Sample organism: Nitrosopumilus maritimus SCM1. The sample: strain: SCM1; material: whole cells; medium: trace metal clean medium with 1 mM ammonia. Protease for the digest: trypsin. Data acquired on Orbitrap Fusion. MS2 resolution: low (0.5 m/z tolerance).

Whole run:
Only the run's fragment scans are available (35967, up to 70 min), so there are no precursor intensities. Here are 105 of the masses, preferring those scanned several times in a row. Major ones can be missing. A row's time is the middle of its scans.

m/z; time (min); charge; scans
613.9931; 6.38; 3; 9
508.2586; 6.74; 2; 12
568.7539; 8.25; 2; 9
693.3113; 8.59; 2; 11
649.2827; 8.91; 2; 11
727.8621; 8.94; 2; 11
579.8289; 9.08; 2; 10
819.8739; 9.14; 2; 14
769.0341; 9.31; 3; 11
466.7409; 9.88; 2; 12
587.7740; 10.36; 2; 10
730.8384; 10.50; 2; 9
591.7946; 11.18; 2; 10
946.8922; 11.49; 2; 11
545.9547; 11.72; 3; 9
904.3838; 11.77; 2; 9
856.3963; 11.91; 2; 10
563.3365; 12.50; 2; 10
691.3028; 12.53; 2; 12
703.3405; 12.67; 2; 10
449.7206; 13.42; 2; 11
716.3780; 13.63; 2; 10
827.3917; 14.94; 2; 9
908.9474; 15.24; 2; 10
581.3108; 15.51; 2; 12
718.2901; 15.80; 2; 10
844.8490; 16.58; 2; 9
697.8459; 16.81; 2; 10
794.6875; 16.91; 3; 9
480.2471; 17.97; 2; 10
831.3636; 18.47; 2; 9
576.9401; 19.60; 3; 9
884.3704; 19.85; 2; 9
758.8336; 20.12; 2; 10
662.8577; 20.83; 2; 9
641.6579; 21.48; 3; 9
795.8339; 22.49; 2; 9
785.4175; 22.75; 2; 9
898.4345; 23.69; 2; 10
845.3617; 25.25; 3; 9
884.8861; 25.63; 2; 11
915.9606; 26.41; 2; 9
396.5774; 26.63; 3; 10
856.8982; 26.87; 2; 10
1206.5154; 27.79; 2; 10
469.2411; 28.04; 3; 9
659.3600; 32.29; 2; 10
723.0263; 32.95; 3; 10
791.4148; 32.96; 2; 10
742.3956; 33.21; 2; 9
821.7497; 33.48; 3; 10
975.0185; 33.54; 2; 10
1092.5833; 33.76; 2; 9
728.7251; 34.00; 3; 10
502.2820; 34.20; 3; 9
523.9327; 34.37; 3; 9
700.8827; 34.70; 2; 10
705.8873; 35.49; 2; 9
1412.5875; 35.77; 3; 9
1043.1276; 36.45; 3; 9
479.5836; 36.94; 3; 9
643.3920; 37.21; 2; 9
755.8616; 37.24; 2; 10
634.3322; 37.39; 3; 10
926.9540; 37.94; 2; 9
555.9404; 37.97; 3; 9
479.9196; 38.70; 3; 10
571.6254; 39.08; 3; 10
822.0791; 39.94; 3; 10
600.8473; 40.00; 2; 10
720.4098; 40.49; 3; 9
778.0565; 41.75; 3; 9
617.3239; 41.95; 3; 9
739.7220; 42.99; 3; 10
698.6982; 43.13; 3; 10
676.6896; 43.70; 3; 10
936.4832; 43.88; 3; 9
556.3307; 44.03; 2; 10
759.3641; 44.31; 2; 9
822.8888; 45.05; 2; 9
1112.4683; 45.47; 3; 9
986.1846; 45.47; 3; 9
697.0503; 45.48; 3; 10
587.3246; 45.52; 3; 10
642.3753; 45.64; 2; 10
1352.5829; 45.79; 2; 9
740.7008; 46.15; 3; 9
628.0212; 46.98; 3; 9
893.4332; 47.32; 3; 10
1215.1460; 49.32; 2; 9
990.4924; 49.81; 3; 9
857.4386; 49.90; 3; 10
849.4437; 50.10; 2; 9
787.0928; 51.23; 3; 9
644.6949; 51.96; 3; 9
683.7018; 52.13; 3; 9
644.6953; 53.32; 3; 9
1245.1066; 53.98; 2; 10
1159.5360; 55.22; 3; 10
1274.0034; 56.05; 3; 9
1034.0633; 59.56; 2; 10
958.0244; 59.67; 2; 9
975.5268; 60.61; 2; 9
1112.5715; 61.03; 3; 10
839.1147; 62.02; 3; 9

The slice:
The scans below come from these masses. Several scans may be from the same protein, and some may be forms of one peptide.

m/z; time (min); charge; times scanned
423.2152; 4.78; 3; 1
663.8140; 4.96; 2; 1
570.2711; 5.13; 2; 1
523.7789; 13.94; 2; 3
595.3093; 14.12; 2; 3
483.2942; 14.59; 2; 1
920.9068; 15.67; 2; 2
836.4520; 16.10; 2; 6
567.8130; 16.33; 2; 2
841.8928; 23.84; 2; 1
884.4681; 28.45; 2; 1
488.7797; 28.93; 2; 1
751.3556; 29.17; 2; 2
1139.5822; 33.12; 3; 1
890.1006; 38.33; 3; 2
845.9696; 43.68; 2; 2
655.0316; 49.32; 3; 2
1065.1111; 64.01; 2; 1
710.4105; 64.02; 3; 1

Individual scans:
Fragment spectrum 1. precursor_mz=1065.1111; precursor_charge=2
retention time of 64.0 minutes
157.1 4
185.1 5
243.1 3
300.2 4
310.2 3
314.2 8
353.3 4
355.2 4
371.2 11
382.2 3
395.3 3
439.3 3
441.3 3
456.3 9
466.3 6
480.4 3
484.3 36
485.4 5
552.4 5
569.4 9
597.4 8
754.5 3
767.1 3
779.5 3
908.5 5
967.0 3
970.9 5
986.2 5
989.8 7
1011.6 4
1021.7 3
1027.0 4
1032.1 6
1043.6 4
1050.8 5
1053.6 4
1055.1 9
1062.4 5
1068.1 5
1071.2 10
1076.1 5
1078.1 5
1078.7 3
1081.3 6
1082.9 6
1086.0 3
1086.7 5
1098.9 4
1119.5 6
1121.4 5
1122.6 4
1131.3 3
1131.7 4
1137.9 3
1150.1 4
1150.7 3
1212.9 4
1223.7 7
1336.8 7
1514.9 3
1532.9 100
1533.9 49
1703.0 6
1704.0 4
Putative peptide: AIELGIPVLTTIELADSFVK [very strong, 98%]
Identified fragments:
- a2+, 157.1
- b2+, 185.1
- b3+, 314.2
- a5+, 456.3
- b5-H2O+, 466.3
- y4+, 480.4
- b5+, 484.3
- b5+ isotope, 485.4
- a6+, 569.4
- b6+, 597.4
- y14++, 767.1
- y7+, 779.5
- y8+, 908.5
- b10-H2O+, 989.8
- y9+, 1021.7
- y11+, 1223.7
- y12+, 1336.8
- y14-H2O+, 1514.9
- y14+, 1532.9
- y14+ isotope, 1533.9
- y16+, 1703.0
- y16+ isotope, 1704.0

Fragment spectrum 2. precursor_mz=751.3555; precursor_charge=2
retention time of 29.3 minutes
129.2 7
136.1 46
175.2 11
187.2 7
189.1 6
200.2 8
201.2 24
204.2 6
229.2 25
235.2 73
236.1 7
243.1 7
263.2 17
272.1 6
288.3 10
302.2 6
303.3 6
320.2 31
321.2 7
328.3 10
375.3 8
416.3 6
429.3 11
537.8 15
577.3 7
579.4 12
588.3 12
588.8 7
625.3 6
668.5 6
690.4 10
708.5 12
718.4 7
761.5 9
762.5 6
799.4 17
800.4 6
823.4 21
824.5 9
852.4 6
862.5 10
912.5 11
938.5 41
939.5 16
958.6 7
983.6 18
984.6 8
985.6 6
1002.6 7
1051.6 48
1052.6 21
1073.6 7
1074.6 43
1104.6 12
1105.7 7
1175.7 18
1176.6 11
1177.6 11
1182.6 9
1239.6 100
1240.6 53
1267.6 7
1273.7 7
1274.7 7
Putative peptide: YVGMLDDEYQIR [very strong, 99%]
Identified fragments:
- y1+, 175.2
- a2+, 235.2
- b2+, 263.2
- y2+, 288.3
- b3-H2O+, 302.2
- b3+, 320.2
- y3+, 416.3
- y4+, 579.4
- y5-H2O+, 690.4
- y5+, 708.5
- y6+, 823.4
- y6+ isotope, 824.5
- y7+, 938.5
- y7+ isotope, 939.5
- y8+, 1051.6
- y8+ isotope, 1052.6
- y9+, 1182.6
- y10+, 1239.6
- y10+ isotope, 1240.6

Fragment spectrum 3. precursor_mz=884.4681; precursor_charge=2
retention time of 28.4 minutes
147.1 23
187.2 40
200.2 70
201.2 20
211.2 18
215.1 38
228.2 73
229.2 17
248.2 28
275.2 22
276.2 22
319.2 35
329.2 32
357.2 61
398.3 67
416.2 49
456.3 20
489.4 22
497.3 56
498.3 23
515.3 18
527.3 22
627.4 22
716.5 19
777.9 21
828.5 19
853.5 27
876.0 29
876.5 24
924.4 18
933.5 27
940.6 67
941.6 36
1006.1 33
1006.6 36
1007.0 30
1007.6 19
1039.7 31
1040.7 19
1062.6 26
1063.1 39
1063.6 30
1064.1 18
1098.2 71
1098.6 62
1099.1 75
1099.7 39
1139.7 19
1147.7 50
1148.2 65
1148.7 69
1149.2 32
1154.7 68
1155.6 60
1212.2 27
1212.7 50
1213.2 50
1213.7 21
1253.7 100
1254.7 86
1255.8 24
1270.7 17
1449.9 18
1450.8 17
Putative peptide: DVNSVVDVSHNLGIATK [very strong, 99%]
Identified fragments:
- y1+, 147.1
- a2+, 187.2
- b2+, 215.1
- y2+, 248.2
- y3+, 319.2
- b3+, 329.2
- b4-H2O+, 398.3
- b4+, 416.2
- y5+, 489.4
- b5-H2O+, 497.3
- b5+, 515.3
- y12++, 627.4
- y7+, 716.5
- b8+, 828.5
- y8+, 853.5
- y9+, 940.6
- y9+ isotope, 941.6
- y10+, 1039.7
- y10+ isotope, 1040.7
- y11+, 1154.7
- y11+ isotope, 1155.6
- y12+, 1253.7
- y12+ isotope, 1254.7
- b14+, 1449.9
- b14+ isotope, 1450.8

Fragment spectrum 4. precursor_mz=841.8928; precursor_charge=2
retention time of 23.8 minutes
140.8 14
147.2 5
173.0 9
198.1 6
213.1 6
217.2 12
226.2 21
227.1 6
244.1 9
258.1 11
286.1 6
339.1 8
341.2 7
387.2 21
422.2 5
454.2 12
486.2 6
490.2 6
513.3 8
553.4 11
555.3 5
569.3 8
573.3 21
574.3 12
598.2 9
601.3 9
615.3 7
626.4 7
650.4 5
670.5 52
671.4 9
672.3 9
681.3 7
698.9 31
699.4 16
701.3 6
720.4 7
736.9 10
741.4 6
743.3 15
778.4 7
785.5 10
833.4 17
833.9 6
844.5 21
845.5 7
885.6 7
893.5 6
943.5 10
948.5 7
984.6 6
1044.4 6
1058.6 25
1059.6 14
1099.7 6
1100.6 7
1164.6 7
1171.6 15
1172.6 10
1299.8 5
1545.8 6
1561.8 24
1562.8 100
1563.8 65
Putative peptide: IMATEHTAEFFEEK [strong, 90%]
Identified fragments:
- y1+, 147.2
- a2+, 217.2
- y2-H2O+, 258.1
- y3-H2O+, 387.2
- y9++, 569.3
- y5-H2O+, 681.3
- y5+, 699.4
- y13++, 785.5
- b9+, 984.6

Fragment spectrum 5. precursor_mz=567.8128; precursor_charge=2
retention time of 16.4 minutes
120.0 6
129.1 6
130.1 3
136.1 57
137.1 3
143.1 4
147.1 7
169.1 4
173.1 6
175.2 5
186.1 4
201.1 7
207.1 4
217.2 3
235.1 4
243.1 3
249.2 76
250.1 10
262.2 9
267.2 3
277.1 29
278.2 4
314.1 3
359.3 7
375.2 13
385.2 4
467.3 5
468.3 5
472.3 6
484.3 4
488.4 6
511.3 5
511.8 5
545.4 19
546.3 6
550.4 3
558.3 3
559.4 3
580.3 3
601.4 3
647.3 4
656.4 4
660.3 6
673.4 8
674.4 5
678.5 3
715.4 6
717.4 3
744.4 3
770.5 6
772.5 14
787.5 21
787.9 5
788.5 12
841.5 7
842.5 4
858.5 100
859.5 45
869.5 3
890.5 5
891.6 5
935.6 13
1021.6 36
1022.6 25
Putative peptide: IYANQGLLDK [very strong, 99%]
Identified fragments:
- imm Y, 136.1
- y1+, 147.1
- a2+, 249.2
- y2+, 262.2
- b2+, 277.1
- y3+, 375.2
- y4+, 488.4
- y9++, 511.3
- y5+, 545.4
- y5+ isotope, 546.3
- b6+, 647.3
- y6-NH3+, 656.4
- y6+, 673.4
- y7-NH3+, 770.5
- y7+, 787.5
- y8-NH3+, 841.5
- y8-NH3+ isotope, 842.5
- y8+, 858.5
- y8+ isotope, 859.5
- y9+, 1021.6
- y9+ isotope, 1022.6

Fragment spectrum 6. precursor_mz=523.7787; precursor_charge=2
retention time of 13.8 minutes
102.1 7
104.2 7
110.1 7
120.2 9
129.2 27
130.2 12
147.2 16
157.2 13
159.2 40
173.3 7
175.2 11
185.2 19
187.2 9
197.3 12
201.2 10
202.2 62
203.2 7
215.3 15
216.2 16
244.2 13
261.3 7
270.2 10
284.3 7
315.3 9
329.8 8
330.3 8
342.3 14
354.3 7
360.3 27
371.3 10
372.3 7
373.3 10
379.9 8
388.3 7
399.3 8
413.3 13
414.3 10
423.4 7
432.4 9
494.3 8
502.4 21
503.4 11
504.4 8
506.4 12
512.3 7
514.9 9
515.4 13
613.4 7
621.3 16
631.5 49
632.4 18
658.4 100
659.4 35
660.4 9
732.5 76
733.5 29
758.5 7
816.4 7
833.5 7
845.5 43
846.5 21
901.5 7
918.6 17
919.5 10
Putative peptide: SNLTEEVVR [very strong, 99%]
Identified fragments:
- y1-H2O+, 157.2
- y1+, 175.2
- b2-NH3+, 185.2
- b2+, 202.2
- b3+, 315.3
- y3+, 373.3
- a4+, 388.3
- b4-NH3+, 399.3
- y7++, 423.4
- y4+, 502.4
- p-H2O++, 514.9
- y5-H2O+, 613.4
- y5+, 631.5
- y5+ isotope, 632.4
- y6+, 732.5
- y6+ isotope, 733.5
- y7+, 845.5
- y7+ isotope, 846.5

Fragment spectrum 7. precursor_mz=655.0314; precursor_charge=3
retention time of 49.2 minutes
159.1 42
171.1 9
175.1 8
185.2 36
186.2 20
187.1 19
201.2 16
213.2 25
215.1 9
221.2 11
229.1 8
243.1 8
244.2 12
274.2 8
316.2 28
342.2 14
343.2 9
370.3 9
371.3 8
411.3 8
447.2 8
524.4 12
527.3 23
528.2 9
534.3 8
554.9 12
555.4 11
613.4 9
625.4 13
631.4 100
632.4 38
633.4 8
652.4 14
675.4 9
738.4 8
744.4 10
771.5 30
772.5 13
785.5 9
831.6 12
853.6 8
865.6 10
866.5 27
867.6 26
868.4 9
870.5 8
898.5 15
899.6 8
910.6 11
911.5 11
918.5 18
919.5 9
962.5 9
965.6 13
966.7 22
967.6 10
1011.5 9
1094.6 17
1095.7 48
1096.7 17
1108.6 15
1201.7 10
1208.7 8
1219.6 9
Putative peptide: LKDLVTDLFSSIPSGVGSK [very strong, 99%]
Identified fragments:
- y3-NH3+, 274.2
- y7++, 316.2
- y5+, 447.2
- y6+, 534.3
- y7-H2O+, 613.4
- y7+, 631.4
- y7+ isotope, 632.4
- b6-H2O+, 652.4
- y15-H2O++, 738.4
- y8+, 744.4
- b7+, 785.5
- y9+, 831.6
- b17++, 865.6
- a8+, 870.5
- b8+, 898.5
- b8+ isotope, 899.6
- y10+, 918.5
- y10+ isotope, 919.5
- b11-H2O+, 1201.7
- b11+, 1219.6

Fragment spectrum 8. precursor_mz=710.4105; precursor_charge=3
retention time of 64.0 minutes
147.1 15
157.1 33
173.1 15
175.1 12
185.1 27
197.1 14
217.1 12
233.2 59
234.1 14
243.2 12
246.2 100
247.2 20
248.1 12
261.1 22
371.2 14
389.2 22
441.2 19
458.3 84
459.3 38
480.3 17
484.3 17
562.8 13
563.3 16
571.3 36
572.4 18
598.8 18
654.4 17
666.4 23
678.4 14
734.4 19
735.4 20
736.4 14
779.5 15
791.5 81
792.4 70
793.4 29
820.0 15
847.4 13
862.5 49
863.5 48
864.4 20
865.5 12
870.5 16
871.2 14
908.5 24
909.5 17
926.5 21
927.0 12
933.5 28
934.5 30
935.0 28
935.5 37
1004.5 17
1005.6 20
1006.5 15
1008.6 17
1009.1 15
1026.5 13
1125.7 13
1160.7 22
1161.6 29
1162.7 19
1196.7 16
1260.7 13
The same neutral mass as scan 1, at another charge and at about the same time. Recurring here: scan 1's b2+, b5+, y4+, y7+ and y8+.
Putative peptide: AIELGIPVLTTIELADSFVK [very strong, 99%]
Identified fragments:
- y1+, 147.1
- a2+, 157.1
- b2+, 185.1
- y3++, 197.1
- y2+, 246.2
- y4+, 480.3
- b5+, 484.3
- y6+, 666.4
- y7+, 779.5
- y8+, 908.5
- y8+ isotope, 909.5
- b18-H2O++, 933.5
- y9-NH3+, 1004.5

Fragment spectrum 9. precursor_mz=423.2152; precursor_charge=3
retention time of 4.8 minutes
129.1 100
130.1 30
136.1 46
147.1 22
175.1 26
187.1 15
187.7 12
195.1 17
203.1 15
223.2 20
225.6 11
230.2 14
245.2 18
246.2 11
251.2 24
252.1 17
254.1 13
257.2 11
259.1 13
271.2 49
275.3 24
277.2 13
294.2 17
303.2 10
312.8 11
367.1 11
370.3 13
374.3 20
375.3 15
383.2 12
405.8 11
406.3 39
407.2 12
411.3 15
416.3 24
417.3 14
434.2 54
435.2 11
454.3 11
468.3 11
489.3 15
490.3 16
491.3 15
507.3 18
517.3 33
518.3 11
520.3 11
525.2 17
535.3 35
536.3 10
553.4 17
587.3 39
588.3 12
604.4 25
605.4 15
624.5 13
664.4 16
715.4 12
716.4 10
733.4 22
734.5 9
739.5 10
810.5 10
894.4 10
Putative peptide: RNYTEDDVKK [very strong, 99%]
Identified fragments:
- a1+ or y1-H2O+, 129.1
- imm Y, 136.1
- y1+, 147.1
- y4++ or y6+++, 245.2
- b2-NH3+, 254.1
- y2-H2O+, 257.2
- b2+, 271.2
- y2+, 275.3
- y6++, 367.1
- y3+, 374.3
- a3+, 406.3
- b3+, 434.2
- b3+ isotope, 435.2
- y4+, 489.3
- a4+, 507.3
- b4-H2O+, 517.3
- b4-H2O+ isotope, 518.3
- b4+, 535.3
- b4+ isotope, 536.3
- y5-NH3+, 587.3
- y5-NH3+ isotope, 588.3
- y5+, 604.4
- b5+, 664.4
- y6+, 733.4
- y6+ isotope, 734.5
- b7+, 894.4

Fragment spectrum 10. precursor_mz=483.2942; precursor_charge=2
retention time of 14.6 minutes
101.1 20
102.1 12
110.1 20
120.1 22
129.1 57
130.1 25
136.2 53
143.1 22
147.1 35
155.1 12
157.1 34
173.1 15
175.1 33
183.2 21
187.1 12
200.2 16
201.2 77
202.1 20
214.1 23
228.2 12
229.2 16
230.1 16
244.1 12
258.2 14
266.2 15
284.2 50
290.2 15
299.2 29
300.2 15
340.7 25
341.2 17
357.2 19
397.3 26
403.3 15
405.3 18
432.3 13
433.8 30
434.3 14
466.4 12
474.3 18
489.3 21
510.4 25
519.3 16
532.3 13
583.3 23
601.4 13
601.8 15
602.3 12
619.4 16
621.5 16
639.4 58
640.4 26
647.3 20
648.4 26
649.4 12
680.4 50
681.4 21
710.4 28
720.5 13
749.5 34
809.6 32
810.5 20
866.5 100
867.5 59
Putative peptide: VGGIEIIHK [very strong, 99%]
Identified fragments:
- imm H, 110.1
- a2+, 129.1
- y1+, 147.1
- b2+, 157.1
- b3+, 214.1
- y2-H2O+, 266.2
- y2+, 284.2
- y3+, 397.3
- y7++, 405.3
- y8++, 433.8
- p-H2O++, 474.3
- y4+, 510.4
- y5+, 639.4
- y5+ isotope, 640.4
- y7+, 809.6
- y7+ isotope, 810.5
- y8+, 866.5
- y8+ isotope, 867.5

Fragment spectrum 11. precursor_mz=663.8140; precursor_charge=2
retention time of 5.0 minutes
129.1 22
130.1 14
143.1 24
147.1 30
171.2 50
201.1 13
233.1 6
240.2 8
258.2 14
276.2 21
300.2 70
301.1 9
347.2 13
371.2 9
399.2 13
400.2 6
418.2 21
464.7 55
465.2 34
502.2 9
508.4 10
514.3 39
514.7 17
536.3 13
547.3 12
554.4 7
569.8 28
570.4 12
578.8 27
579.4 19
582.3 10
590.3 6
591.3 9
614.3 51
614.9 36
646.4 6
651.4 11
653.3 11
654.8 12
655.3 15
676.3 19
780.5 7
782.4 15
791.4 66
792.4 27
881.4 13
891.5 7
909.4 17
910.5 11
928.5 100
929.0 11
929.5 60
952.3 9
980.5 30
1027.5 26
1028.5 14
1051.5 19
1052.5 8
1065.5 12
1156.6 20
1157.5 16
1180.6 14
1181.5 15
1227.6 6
Putative peptide: VAEVHDEEAAEK [very strong, 99%]
Identified fragments:
- y1-H2O+, 129.1
- a2+, 143.1
- y1+, 147.1
- b2+, 171.2
- y2-H2O+, 258.2
- y2+, 276.2
- b3+, 300.2
- y3+, 347.2
- a4+, 371.2
- b4+, 399.2
- y4+, 418.2
- y8++, 464.7
- a5+, 508.4
- y9++, 514.3
- b5+, 536.3
- y5+, 547.3
- y10++, 578.8
- y11++, 614.3
- b6+, 651.4
- p-H2O++, 654.8
- y6+, 676.3
- b7+, 780.5
- y7+, 791.4
- y7+ isotope, 792.4
- a8+, 881.4
- b8-H2O+, 891.5
- b8+, 909.4
- y8+, 928.5
- b9+, 980.5
- y9+, 1027.5
- y9+ isotope, 1028.5
- b10+, 1051.5
- b10+ isotope, 1052.5
- y10+, 1156.6
- y10+ isotope, 1157.5
- b11+, 1180.6
- y11+, 1227.6

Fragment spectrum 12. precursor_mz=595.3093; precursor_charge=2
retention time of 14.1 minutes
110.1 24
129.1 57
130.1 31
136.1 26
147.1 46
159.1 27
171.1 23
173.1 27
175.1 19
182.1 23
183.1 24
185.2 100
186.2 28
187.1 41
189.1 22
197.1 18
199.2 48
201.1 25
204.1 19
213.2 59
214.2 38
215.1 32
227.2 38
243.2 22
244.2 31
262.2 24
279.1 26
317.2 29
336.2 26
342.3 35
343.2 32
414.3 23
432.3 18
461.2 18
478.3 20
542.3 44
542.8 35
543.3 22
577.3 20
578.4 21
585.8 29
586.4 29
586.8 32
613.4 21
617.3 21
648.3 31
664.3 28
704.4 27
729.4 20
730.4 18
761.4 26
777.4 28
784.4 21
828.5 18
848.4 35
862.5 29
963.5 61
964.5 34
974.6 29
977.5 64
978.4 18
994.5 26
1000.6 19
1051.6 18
Putative peptide: VIEALADSESR [very strong, 99%]
Identified fragments:
- y1+, 175.1
- a2+, 185.2
- b2+, 213.2
- y2+, 262.2
- b3+, 342.3
- y4-NH3+, 461.2
- y4+, 478.3
- p-H2O++, 586.4
- y6+, 664.3
- y7+, 777.4
- y8+, 848.4
- y9+, 977.5
- y9+ isotope, 978.4

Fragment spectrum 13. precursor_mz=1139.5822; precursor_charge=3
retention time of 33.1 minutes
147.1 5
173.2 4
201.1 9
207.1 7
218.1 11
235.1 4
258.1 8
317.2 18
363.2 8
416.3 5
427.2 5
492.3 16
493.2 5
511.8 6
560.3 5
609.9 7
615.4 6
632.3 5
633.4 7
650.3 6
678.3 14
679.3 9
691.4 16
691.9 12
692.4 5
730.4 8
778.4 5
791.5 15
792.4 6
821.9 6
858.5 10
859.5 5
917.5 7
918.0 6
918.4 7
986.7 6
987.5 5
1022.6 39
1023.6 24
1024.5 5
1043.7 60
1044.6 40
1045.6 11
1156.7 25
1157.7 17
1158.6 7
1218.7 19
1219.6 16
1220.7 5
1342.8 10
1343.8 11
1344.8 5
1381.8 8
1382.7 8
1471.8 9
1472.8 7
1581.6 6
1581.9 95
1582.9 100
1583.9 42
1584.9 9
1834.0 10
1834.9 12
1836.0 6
Compared with scan 11, the neutral mass is about 2090.11 Da heavier. Shared peaks include scan 11's y1+, y7+ and y10+.
Putative peptide: RGAPQLGSLGSGNHFLEIQKVAEVHDEEAAEK [weak, 60%]
Identified fragments:
- y1+, 147.1
- y2-H2O+, 258.1
- b5-H2O+, 492.3
- b5-H2O+ isotope, 493.2
- b20-H2O+++, 691.9
- y7+, 791.5
- y7+ isotope, 792.4
- b18++, 918.0
- y10+, 1156.7
- y10+ isotope, 1157.7

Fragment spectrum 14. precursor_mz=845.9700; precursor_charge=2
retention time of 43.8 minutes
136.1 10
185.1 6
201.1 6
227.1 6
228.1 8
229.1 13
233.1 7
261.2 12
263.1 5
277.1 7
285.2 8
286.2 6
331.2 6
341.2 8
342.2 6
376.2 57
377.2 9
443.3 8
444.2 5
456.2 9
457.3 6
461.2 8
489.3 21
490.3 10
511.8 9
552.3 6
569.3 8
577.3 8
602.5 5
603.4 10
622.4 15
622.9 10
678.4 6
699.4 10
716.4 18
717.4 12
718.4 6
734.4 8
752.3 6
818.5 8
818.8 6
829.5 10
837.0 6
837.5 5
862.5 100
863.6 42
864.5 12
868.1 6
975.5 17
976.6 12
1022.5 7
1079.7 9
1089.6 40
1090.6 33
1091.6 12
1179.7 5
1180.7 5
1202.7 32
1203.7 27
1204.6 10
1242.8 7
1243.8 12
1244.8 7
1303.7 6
Putative peptide: IDFIINIPSTSTIEK [very strong, 99%]
Identified fragments:
- a2+, 201.1
- b2+, 229.1
- b3+, 376.2
- b3+ isotope, 377.2
- a4+, 461.2
- b4+, 489.3
- y4+, 490.3
- y5+, 577.3
- b5+, 602.5
- y6+, 678.4
- b6-NH3+, 699.4
- b6+, 716.4
- b7+, 829.5
- p-H2O++, 837.0
- y8+, 862.5
- y8+ isotope, 863.6
- y9+, 975.5
- y9+ isotope, 976.6
- y10+, 1089.6
- y10+ isotope, 1090.6
- y11+, 1202.7
- y11+ isotope, 1203.7

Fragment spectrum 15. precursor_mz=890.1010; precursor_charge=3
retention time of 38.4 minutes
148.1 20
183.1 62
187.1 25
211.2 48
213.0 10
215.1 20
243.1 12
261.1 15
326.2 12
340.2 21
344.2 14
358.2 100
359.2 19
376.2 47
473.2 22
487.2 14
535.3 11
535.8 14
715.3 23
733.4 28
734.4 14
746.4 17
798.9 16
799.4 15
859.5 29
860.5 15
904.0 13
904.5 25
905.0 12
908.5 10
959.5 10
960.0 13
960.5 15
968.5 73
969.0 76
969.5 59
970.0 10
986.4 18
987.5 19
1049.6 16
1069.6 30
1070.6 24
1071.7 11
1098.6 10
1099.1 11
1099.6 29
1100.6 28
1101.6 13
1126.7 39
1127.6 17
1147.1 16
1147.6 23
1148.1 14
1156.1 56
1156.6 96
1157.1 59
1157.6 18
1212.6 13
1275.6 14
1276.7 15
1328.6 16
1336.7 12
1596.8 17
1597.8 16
Putative peptide: TLEWLQHNETTKDPIEPYDPIE [very strong, 99%]
Identified fragments:
- y1+, 148.1
- a2+, 187.1
- b2+, 215.1
- y2-H2O+, 243.1
- y2+, 261.1
- b3-H2O+, 326.2
- y3-H2O+, 340.2
- b3+, 344.2
- y3+, 358.2
- y3+ isotope, 359.2
- y4+, 473.2
- y6-H2O+, 715.3
- y6+, 733.4
- y6+ isotope, 734.4
- b13++, 798.9
- b15++, 904.0
- b7+, 908.5
- b16-H2O++, 959.5
- b16++, 968.5
- b18++, 1098.6
- b19-H2O++, 1147.1
- b19++, 1156.1
- b11-NH3+, 1336.7
- b13+, 1596.8
- b13+ isotope, 1597.8

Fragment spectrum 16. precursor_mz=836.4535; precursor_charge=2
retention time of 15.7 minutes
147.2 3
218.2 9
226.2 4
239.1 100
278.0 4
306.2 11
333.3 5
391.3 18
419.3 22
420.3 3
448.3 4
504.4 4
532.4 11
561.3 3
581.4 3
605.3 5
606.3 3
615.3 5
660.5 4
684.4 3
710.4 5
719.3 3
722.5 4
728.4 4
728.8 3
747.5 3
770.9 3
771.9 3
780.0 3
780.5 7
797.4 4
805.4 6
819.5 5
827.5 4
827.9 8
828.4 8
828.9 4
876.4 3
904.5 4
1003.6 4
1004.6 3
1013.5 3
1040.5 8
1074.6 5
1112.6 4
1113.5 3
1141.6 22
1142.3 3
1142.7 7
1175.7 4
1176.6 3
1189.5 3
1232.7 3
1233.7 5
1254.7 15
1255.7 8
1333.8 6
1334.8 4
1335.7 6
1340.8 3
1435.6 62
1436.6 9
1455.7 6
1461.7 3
Putative peptide: LPQTGTAVVTVGGTENK [strong, 90%]
Identified fragments:
- y1+, 147.2
- b6-NH3+, 581.4
- y6+, 605.3
- y6+ isotope, 606.3
- y16++, 780.0
- y8+, 805.4
- p-H2O++, 827.5
- y9+, 904.5
- y10+, 1003.6
- y10+ isotope, 1004.6
- y11+, 1074.6
- y12+, 1175.7
- y13+, 1232.7
- a14+, 1254.7
- y14+, 1333.8
- y14+ isotope, 1334.8
- y15+, 1461.7

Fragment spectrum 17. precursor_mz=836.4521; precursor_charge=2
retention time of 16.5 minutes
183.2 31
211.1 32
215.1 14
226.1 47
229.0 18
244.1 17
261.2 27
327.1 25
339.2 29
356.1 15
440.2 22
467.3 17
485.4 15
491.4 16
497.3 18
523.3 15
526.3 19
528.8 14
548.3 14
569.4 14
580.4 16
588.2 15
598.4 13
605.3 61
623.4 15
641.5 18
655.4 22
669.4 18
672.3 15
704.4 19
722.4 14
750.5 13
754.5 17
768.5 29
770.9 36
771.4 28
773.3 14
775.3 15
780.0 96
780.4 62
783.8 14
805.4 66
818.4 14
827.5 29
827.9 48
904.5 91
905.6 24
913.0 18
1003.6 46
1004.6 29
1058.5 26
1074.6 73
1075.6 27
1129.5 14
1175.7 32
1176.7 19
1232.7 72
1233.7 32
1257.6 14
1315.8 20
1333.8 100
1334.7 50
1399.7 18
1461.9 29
The same precursor as scan 16. The peaks in common include that scan's y9+, y10+, y11+, y12+, y13+, y14+, y15+ and y16++.
Putative peptide: LPQTGTAVVTVGGTENK [very strong, 99%]
Identified fragments:
- a2+, 183.2
- b2+, 211.1
- y2-NH3+, 244.1
- y2+, 261.2
- b3+, 339.2
- b4+, 440.2
- y4+, 491.4
- b5+, 497.3
- y5+, 548.3
- b6-H2O+, 580.4
- y6-NH3+ or y12++, 588.2
- b6+, 598.4
- y6+, 605.3
- a7+, 641.5
- b7+, 669.4
- y7+, 704.4
- b8-H2O+, 750.5
- b8+, 768.5
- y16++, 780.0
- y8+, 805.4
- p-H2O++, 827.9
- y9+, 904.5
- y9+ isotope, 905.6
- y10+, 1003.6
- y10+ isotope, 1004.6
- y11+, 1074.6
- y11+ isotope, 1075.6
- y12+, 1175.7
- y12+ isotope, 1176.7
- y13+, 1232.7
- y13+ isotope, 1233.7
- y14+, 1333.8
- y14+ isotope, 1334.7
- y15+, 1461.9

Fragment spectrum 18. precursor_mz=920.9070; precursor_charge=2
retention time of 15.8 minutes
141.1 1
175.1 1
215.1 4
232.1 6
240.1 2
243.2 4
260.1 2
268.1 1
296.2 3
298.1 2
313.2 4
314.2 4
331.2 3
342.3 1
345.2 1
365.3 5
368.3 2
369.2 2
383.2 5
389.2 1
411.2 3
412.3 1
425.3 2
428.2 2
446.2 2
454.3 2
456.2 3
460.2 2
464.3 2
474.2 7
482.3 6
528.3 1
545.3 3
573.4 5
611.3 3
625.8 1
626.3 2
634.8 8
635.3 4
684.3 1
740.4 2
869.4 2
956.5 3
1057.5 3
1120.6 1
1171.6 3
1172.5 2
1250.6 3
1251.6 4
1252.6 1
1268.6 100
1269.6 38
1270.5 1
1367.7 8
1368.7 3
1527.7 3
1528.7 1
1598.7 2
Putative peptide: ELAC[Carbamidomethyl]VPNTSEEGESYR [very strong, 99%]
Identified fragments:
- a2+, 215.1
- b2+, 243.2
- b3-H2O+, 296.2
- b3+, 314.2
- y3+, 425.3
- b4-H2O+, 456.2
- b4+, 474.2
- a5+, 545.3
- b5+, 573.4
- y5+, 611.3
- y11++, 634.8
- y6+, 740.4
- y7+, 869.4
- y8+, 956.5
- y9+, 1057.5
- y10+, 1171.6
- y10+ isotope, 1172.5
- y11-H2O+, 1250.6
- y11-NH3+, 1251.6
- y11-NH3+ isotope, 1252.6
- y11+, 1268.6
- y11+ isotope, 1269.6
- y12+, 1367.7
- y12+ isotope, 1368.7
- y13+, 1527.7
- y13+ isotope, 1528.7

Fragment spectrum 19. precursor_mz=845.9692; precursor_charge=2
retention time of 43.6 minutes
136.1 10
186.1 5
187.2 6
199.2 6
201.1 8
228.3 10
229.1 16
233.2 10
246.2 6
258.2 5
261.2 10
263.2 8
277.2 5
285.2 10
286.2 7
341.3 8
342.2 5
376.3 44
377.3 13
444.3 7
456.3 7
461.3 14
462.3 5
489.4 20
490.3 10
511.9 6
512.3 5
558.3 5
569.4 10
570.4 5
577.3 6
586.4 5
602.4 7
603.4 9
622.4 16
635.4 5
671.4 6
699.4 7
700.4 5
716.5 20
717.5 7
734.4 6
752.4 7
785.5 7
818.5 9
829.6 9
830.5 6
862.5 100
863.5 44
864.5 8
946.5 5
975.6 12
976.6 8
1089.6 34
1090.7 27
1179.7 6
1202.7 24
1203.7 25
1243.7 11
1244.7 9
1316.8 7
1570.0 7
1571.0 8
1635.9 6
Same precursor as scan 14 and at about the same time. Shared peaks include scan 14's b6+, b7+, y4+, y5+, y8+, y9+, y10+ and y11+.
Putative peptide: IDFIINIPSTSTIEK [very strong, 98%]
Identified fragments:
- a2+, 201.1
- b2+, 229.1
- y2-H2O+, 258.2
- b3+, 376.3
- b3+ isotope, 377.3
- a4+, 461.3
- b4+, 489.4
- y4+, 490.3
- y5+, 577.3
- b5+, 602.4
- b6-NH3+, 699.4
- b6+, 716.5
- b6+ isotope, 717.5
- b7+, 829.6
- y8+, 862.5
- y8+ isotope, 863.5
- y9+, 975.6
- y9+ isotope, 976.6
- y10+, 1089.6
- y10+ isotope, 1090.7
- y11+, 1202.7

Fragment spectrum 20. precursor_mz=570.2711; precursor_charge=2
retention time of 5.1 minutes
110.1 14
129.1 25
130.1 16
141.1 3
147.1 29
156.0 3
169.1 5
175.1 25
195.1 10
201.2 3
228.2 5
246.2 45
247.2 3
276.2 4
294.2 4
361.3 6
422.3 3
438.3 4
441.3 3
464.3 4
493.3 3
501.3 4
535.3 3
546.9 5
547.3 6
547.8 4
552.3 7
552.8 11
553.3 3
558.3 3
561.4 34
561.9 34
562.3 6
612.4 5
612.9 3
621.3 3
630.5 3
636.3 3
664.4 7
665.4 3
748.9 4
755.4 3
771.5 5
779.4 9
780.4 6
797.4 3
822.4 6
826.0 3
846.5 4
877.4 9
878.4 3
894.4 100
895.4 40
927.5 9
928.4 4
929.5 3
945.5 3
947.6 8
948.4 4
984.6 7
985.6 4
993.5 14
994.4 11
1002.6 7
Compared with scan 9, the neutral mass is about 128.10 Da lighter. Shared peaks include scan 9's b4+, b5+, b7+ and y1+. Moved by the same mass: that scan's y3+ to 246.2 (y2+ here), y4+ to 361.3 (y3+ here).
Putative peptide: RNYTEDDVK [very strong, 99%]
Identified fragments:
- a1+ or y1-H2O+, 129.1
- y1+, 147.1
- y2-H2O+, 228.2
- y2+, 246.2
- y3+, 361.3
- b4+, 535.3
- p-H2O++, 561.4
- b5+, 664.4
- b5+ isotope, 665.4
- b6+, 779.4
- b7-NH3+, 877.4
- b7-NH3+ isotope, 878.4
- b7+, 894.4
- b7+ isotope, 895.4
- b8+, 993.5
- b8+ isotope, 994.4

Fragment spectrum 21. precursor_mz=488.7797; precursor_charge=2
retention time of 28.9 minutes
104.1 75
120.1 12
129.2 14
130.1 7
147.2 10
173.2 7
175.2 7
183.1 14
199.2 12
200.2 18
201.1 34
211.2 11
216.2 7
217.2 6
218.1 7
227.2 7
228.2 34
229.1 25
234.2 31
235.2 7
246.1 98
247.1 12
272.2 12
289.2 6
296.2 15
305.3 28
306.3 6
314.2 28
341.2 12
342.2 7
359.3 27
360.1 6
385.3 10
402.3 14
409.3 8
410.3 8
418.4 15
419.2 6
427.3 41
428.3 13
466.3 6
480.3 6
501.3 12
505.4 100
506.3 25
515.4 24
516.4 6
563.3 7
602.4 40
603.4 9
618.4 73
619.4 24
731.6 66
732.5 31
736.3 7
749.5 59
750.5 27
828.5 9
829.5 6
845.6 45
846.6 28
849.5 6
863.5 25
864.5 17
Putative peptide: MNLISLASK [very strong, 99%]
Identified fragments:
- y1-H2O+, 129.2
- y1+, 147.2
- y2-H2O+, 216.2
- a2+, 218.1
- b2-H2O+, 228.2
- y2+, 234.2
- b2+, 246.1
- y3+, 305.3
- b3-H2O+, 341.2
- b3+, 359.3
- b3+ isotope, 360.1
- y4+, 418.4
- y5+, 505.4
- y5+ isotope, 506.3
- y6+, 618.4
- y6+ isotope, 619.4
- y7+, 731.6
- y7+ isotope, 732.5
- y8-NH3+, 828.5
- y8-NH3+ isotope, 829.5
- y8+, 845.6
- y8+ isotope, 846.6

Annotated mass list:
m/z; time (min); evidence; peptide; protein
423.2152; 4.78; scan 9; RNYTEDDVKK; rtcB
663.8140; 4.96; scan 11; VAEVHDEEAAEK; rtcB
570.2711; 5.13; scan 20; RNYTEDDVK; rtcB
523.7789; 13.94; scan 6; SNLTEEVVR; rtcB
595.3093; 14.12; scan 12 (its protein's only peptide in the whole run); VIEALADSESR; Transcriptional regulator (A9A1D8) (rests on one peptide)
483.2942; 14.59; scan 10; VGGIEIIHK; Carbamoyl phosphate synthase arginine-specific large chain (A9A4K3)
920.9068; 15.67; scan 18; ELAC[Carbamidomethyl]VPNTSEEGESYR; rtcB
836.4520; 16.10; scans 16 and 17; LPQTGTAVVTVGGTENK; Carbamoyl phosphate synthase arginine-specific large chain (A9A4K3)
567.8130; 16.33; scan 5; IYANQGLLDK; rtcB
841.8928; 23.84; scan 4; IMATEHTAEFFEEK; Carbamoyl phosphate synthase arginine-specific large chain (A9A4K3)
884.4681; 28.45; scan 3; DVNSVVDVSHNLGIATK; rtcB
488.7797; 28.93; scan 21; MNLISLASK; Carbamoyl phosphate synthase arginine-specific large chain (A9A4K3)
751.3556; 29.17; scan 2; YVGMLDDEYQIR; Carbamoyl phosphate synthase arginine-specific large chain (A9A4K3)
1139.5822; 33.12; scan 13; RGAPQLGSLGSGNHFLEIQKVAEVHDEEAAEK (uncertain); rtcB, if the peptide is right
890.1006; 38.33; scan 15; TLEWLQHNETTKDPIEPYDPIE; Carbamoyl phosphate synthase arginine-specific large chain (A9A4K3)
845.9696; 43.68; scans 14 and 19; IDFIINIPSTSTIEK; Carbamoyl phosphate synthase arginine-specific large chain (A9A4K3)
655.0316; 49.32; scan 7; LKDLVTDLFSSIPSGVGSK; rtcB
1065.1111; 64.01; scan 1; AIELGIPVLTTIELADSFVK; Carbamoyl phosphate synthase arginine-specific large chain (A9A4K3)
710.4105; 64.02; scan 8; AIELGIPVLTTIELADSFVK; Carbamoyl phosphate synthase arginine-specific large chain (A9A4K3)

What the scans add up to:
- Scans 1, 2, 4, 8, 10, 14, 15, 16, 17, 19 and 21: 8 peptides of Carbamoyl phosphate synthase arginine-specific large chain (Nmar_1085, A9A4K3). These scans cover residues 856-864, 936-952, 969-991, 1010-1036 and 1039-1080 of its 1080 residues.
- Scans 3, 5, 6, 7, 9, 11, 18 and 20: 8 peptides of tRNA-splicing ligase RtcB (rtcB, A9A3T7). These scans cover residues 30-39, 107-115, 118-136, 212-223, 269-284, 418-427 and 454-470 of its 482 residues. Scan 13 may belong here too.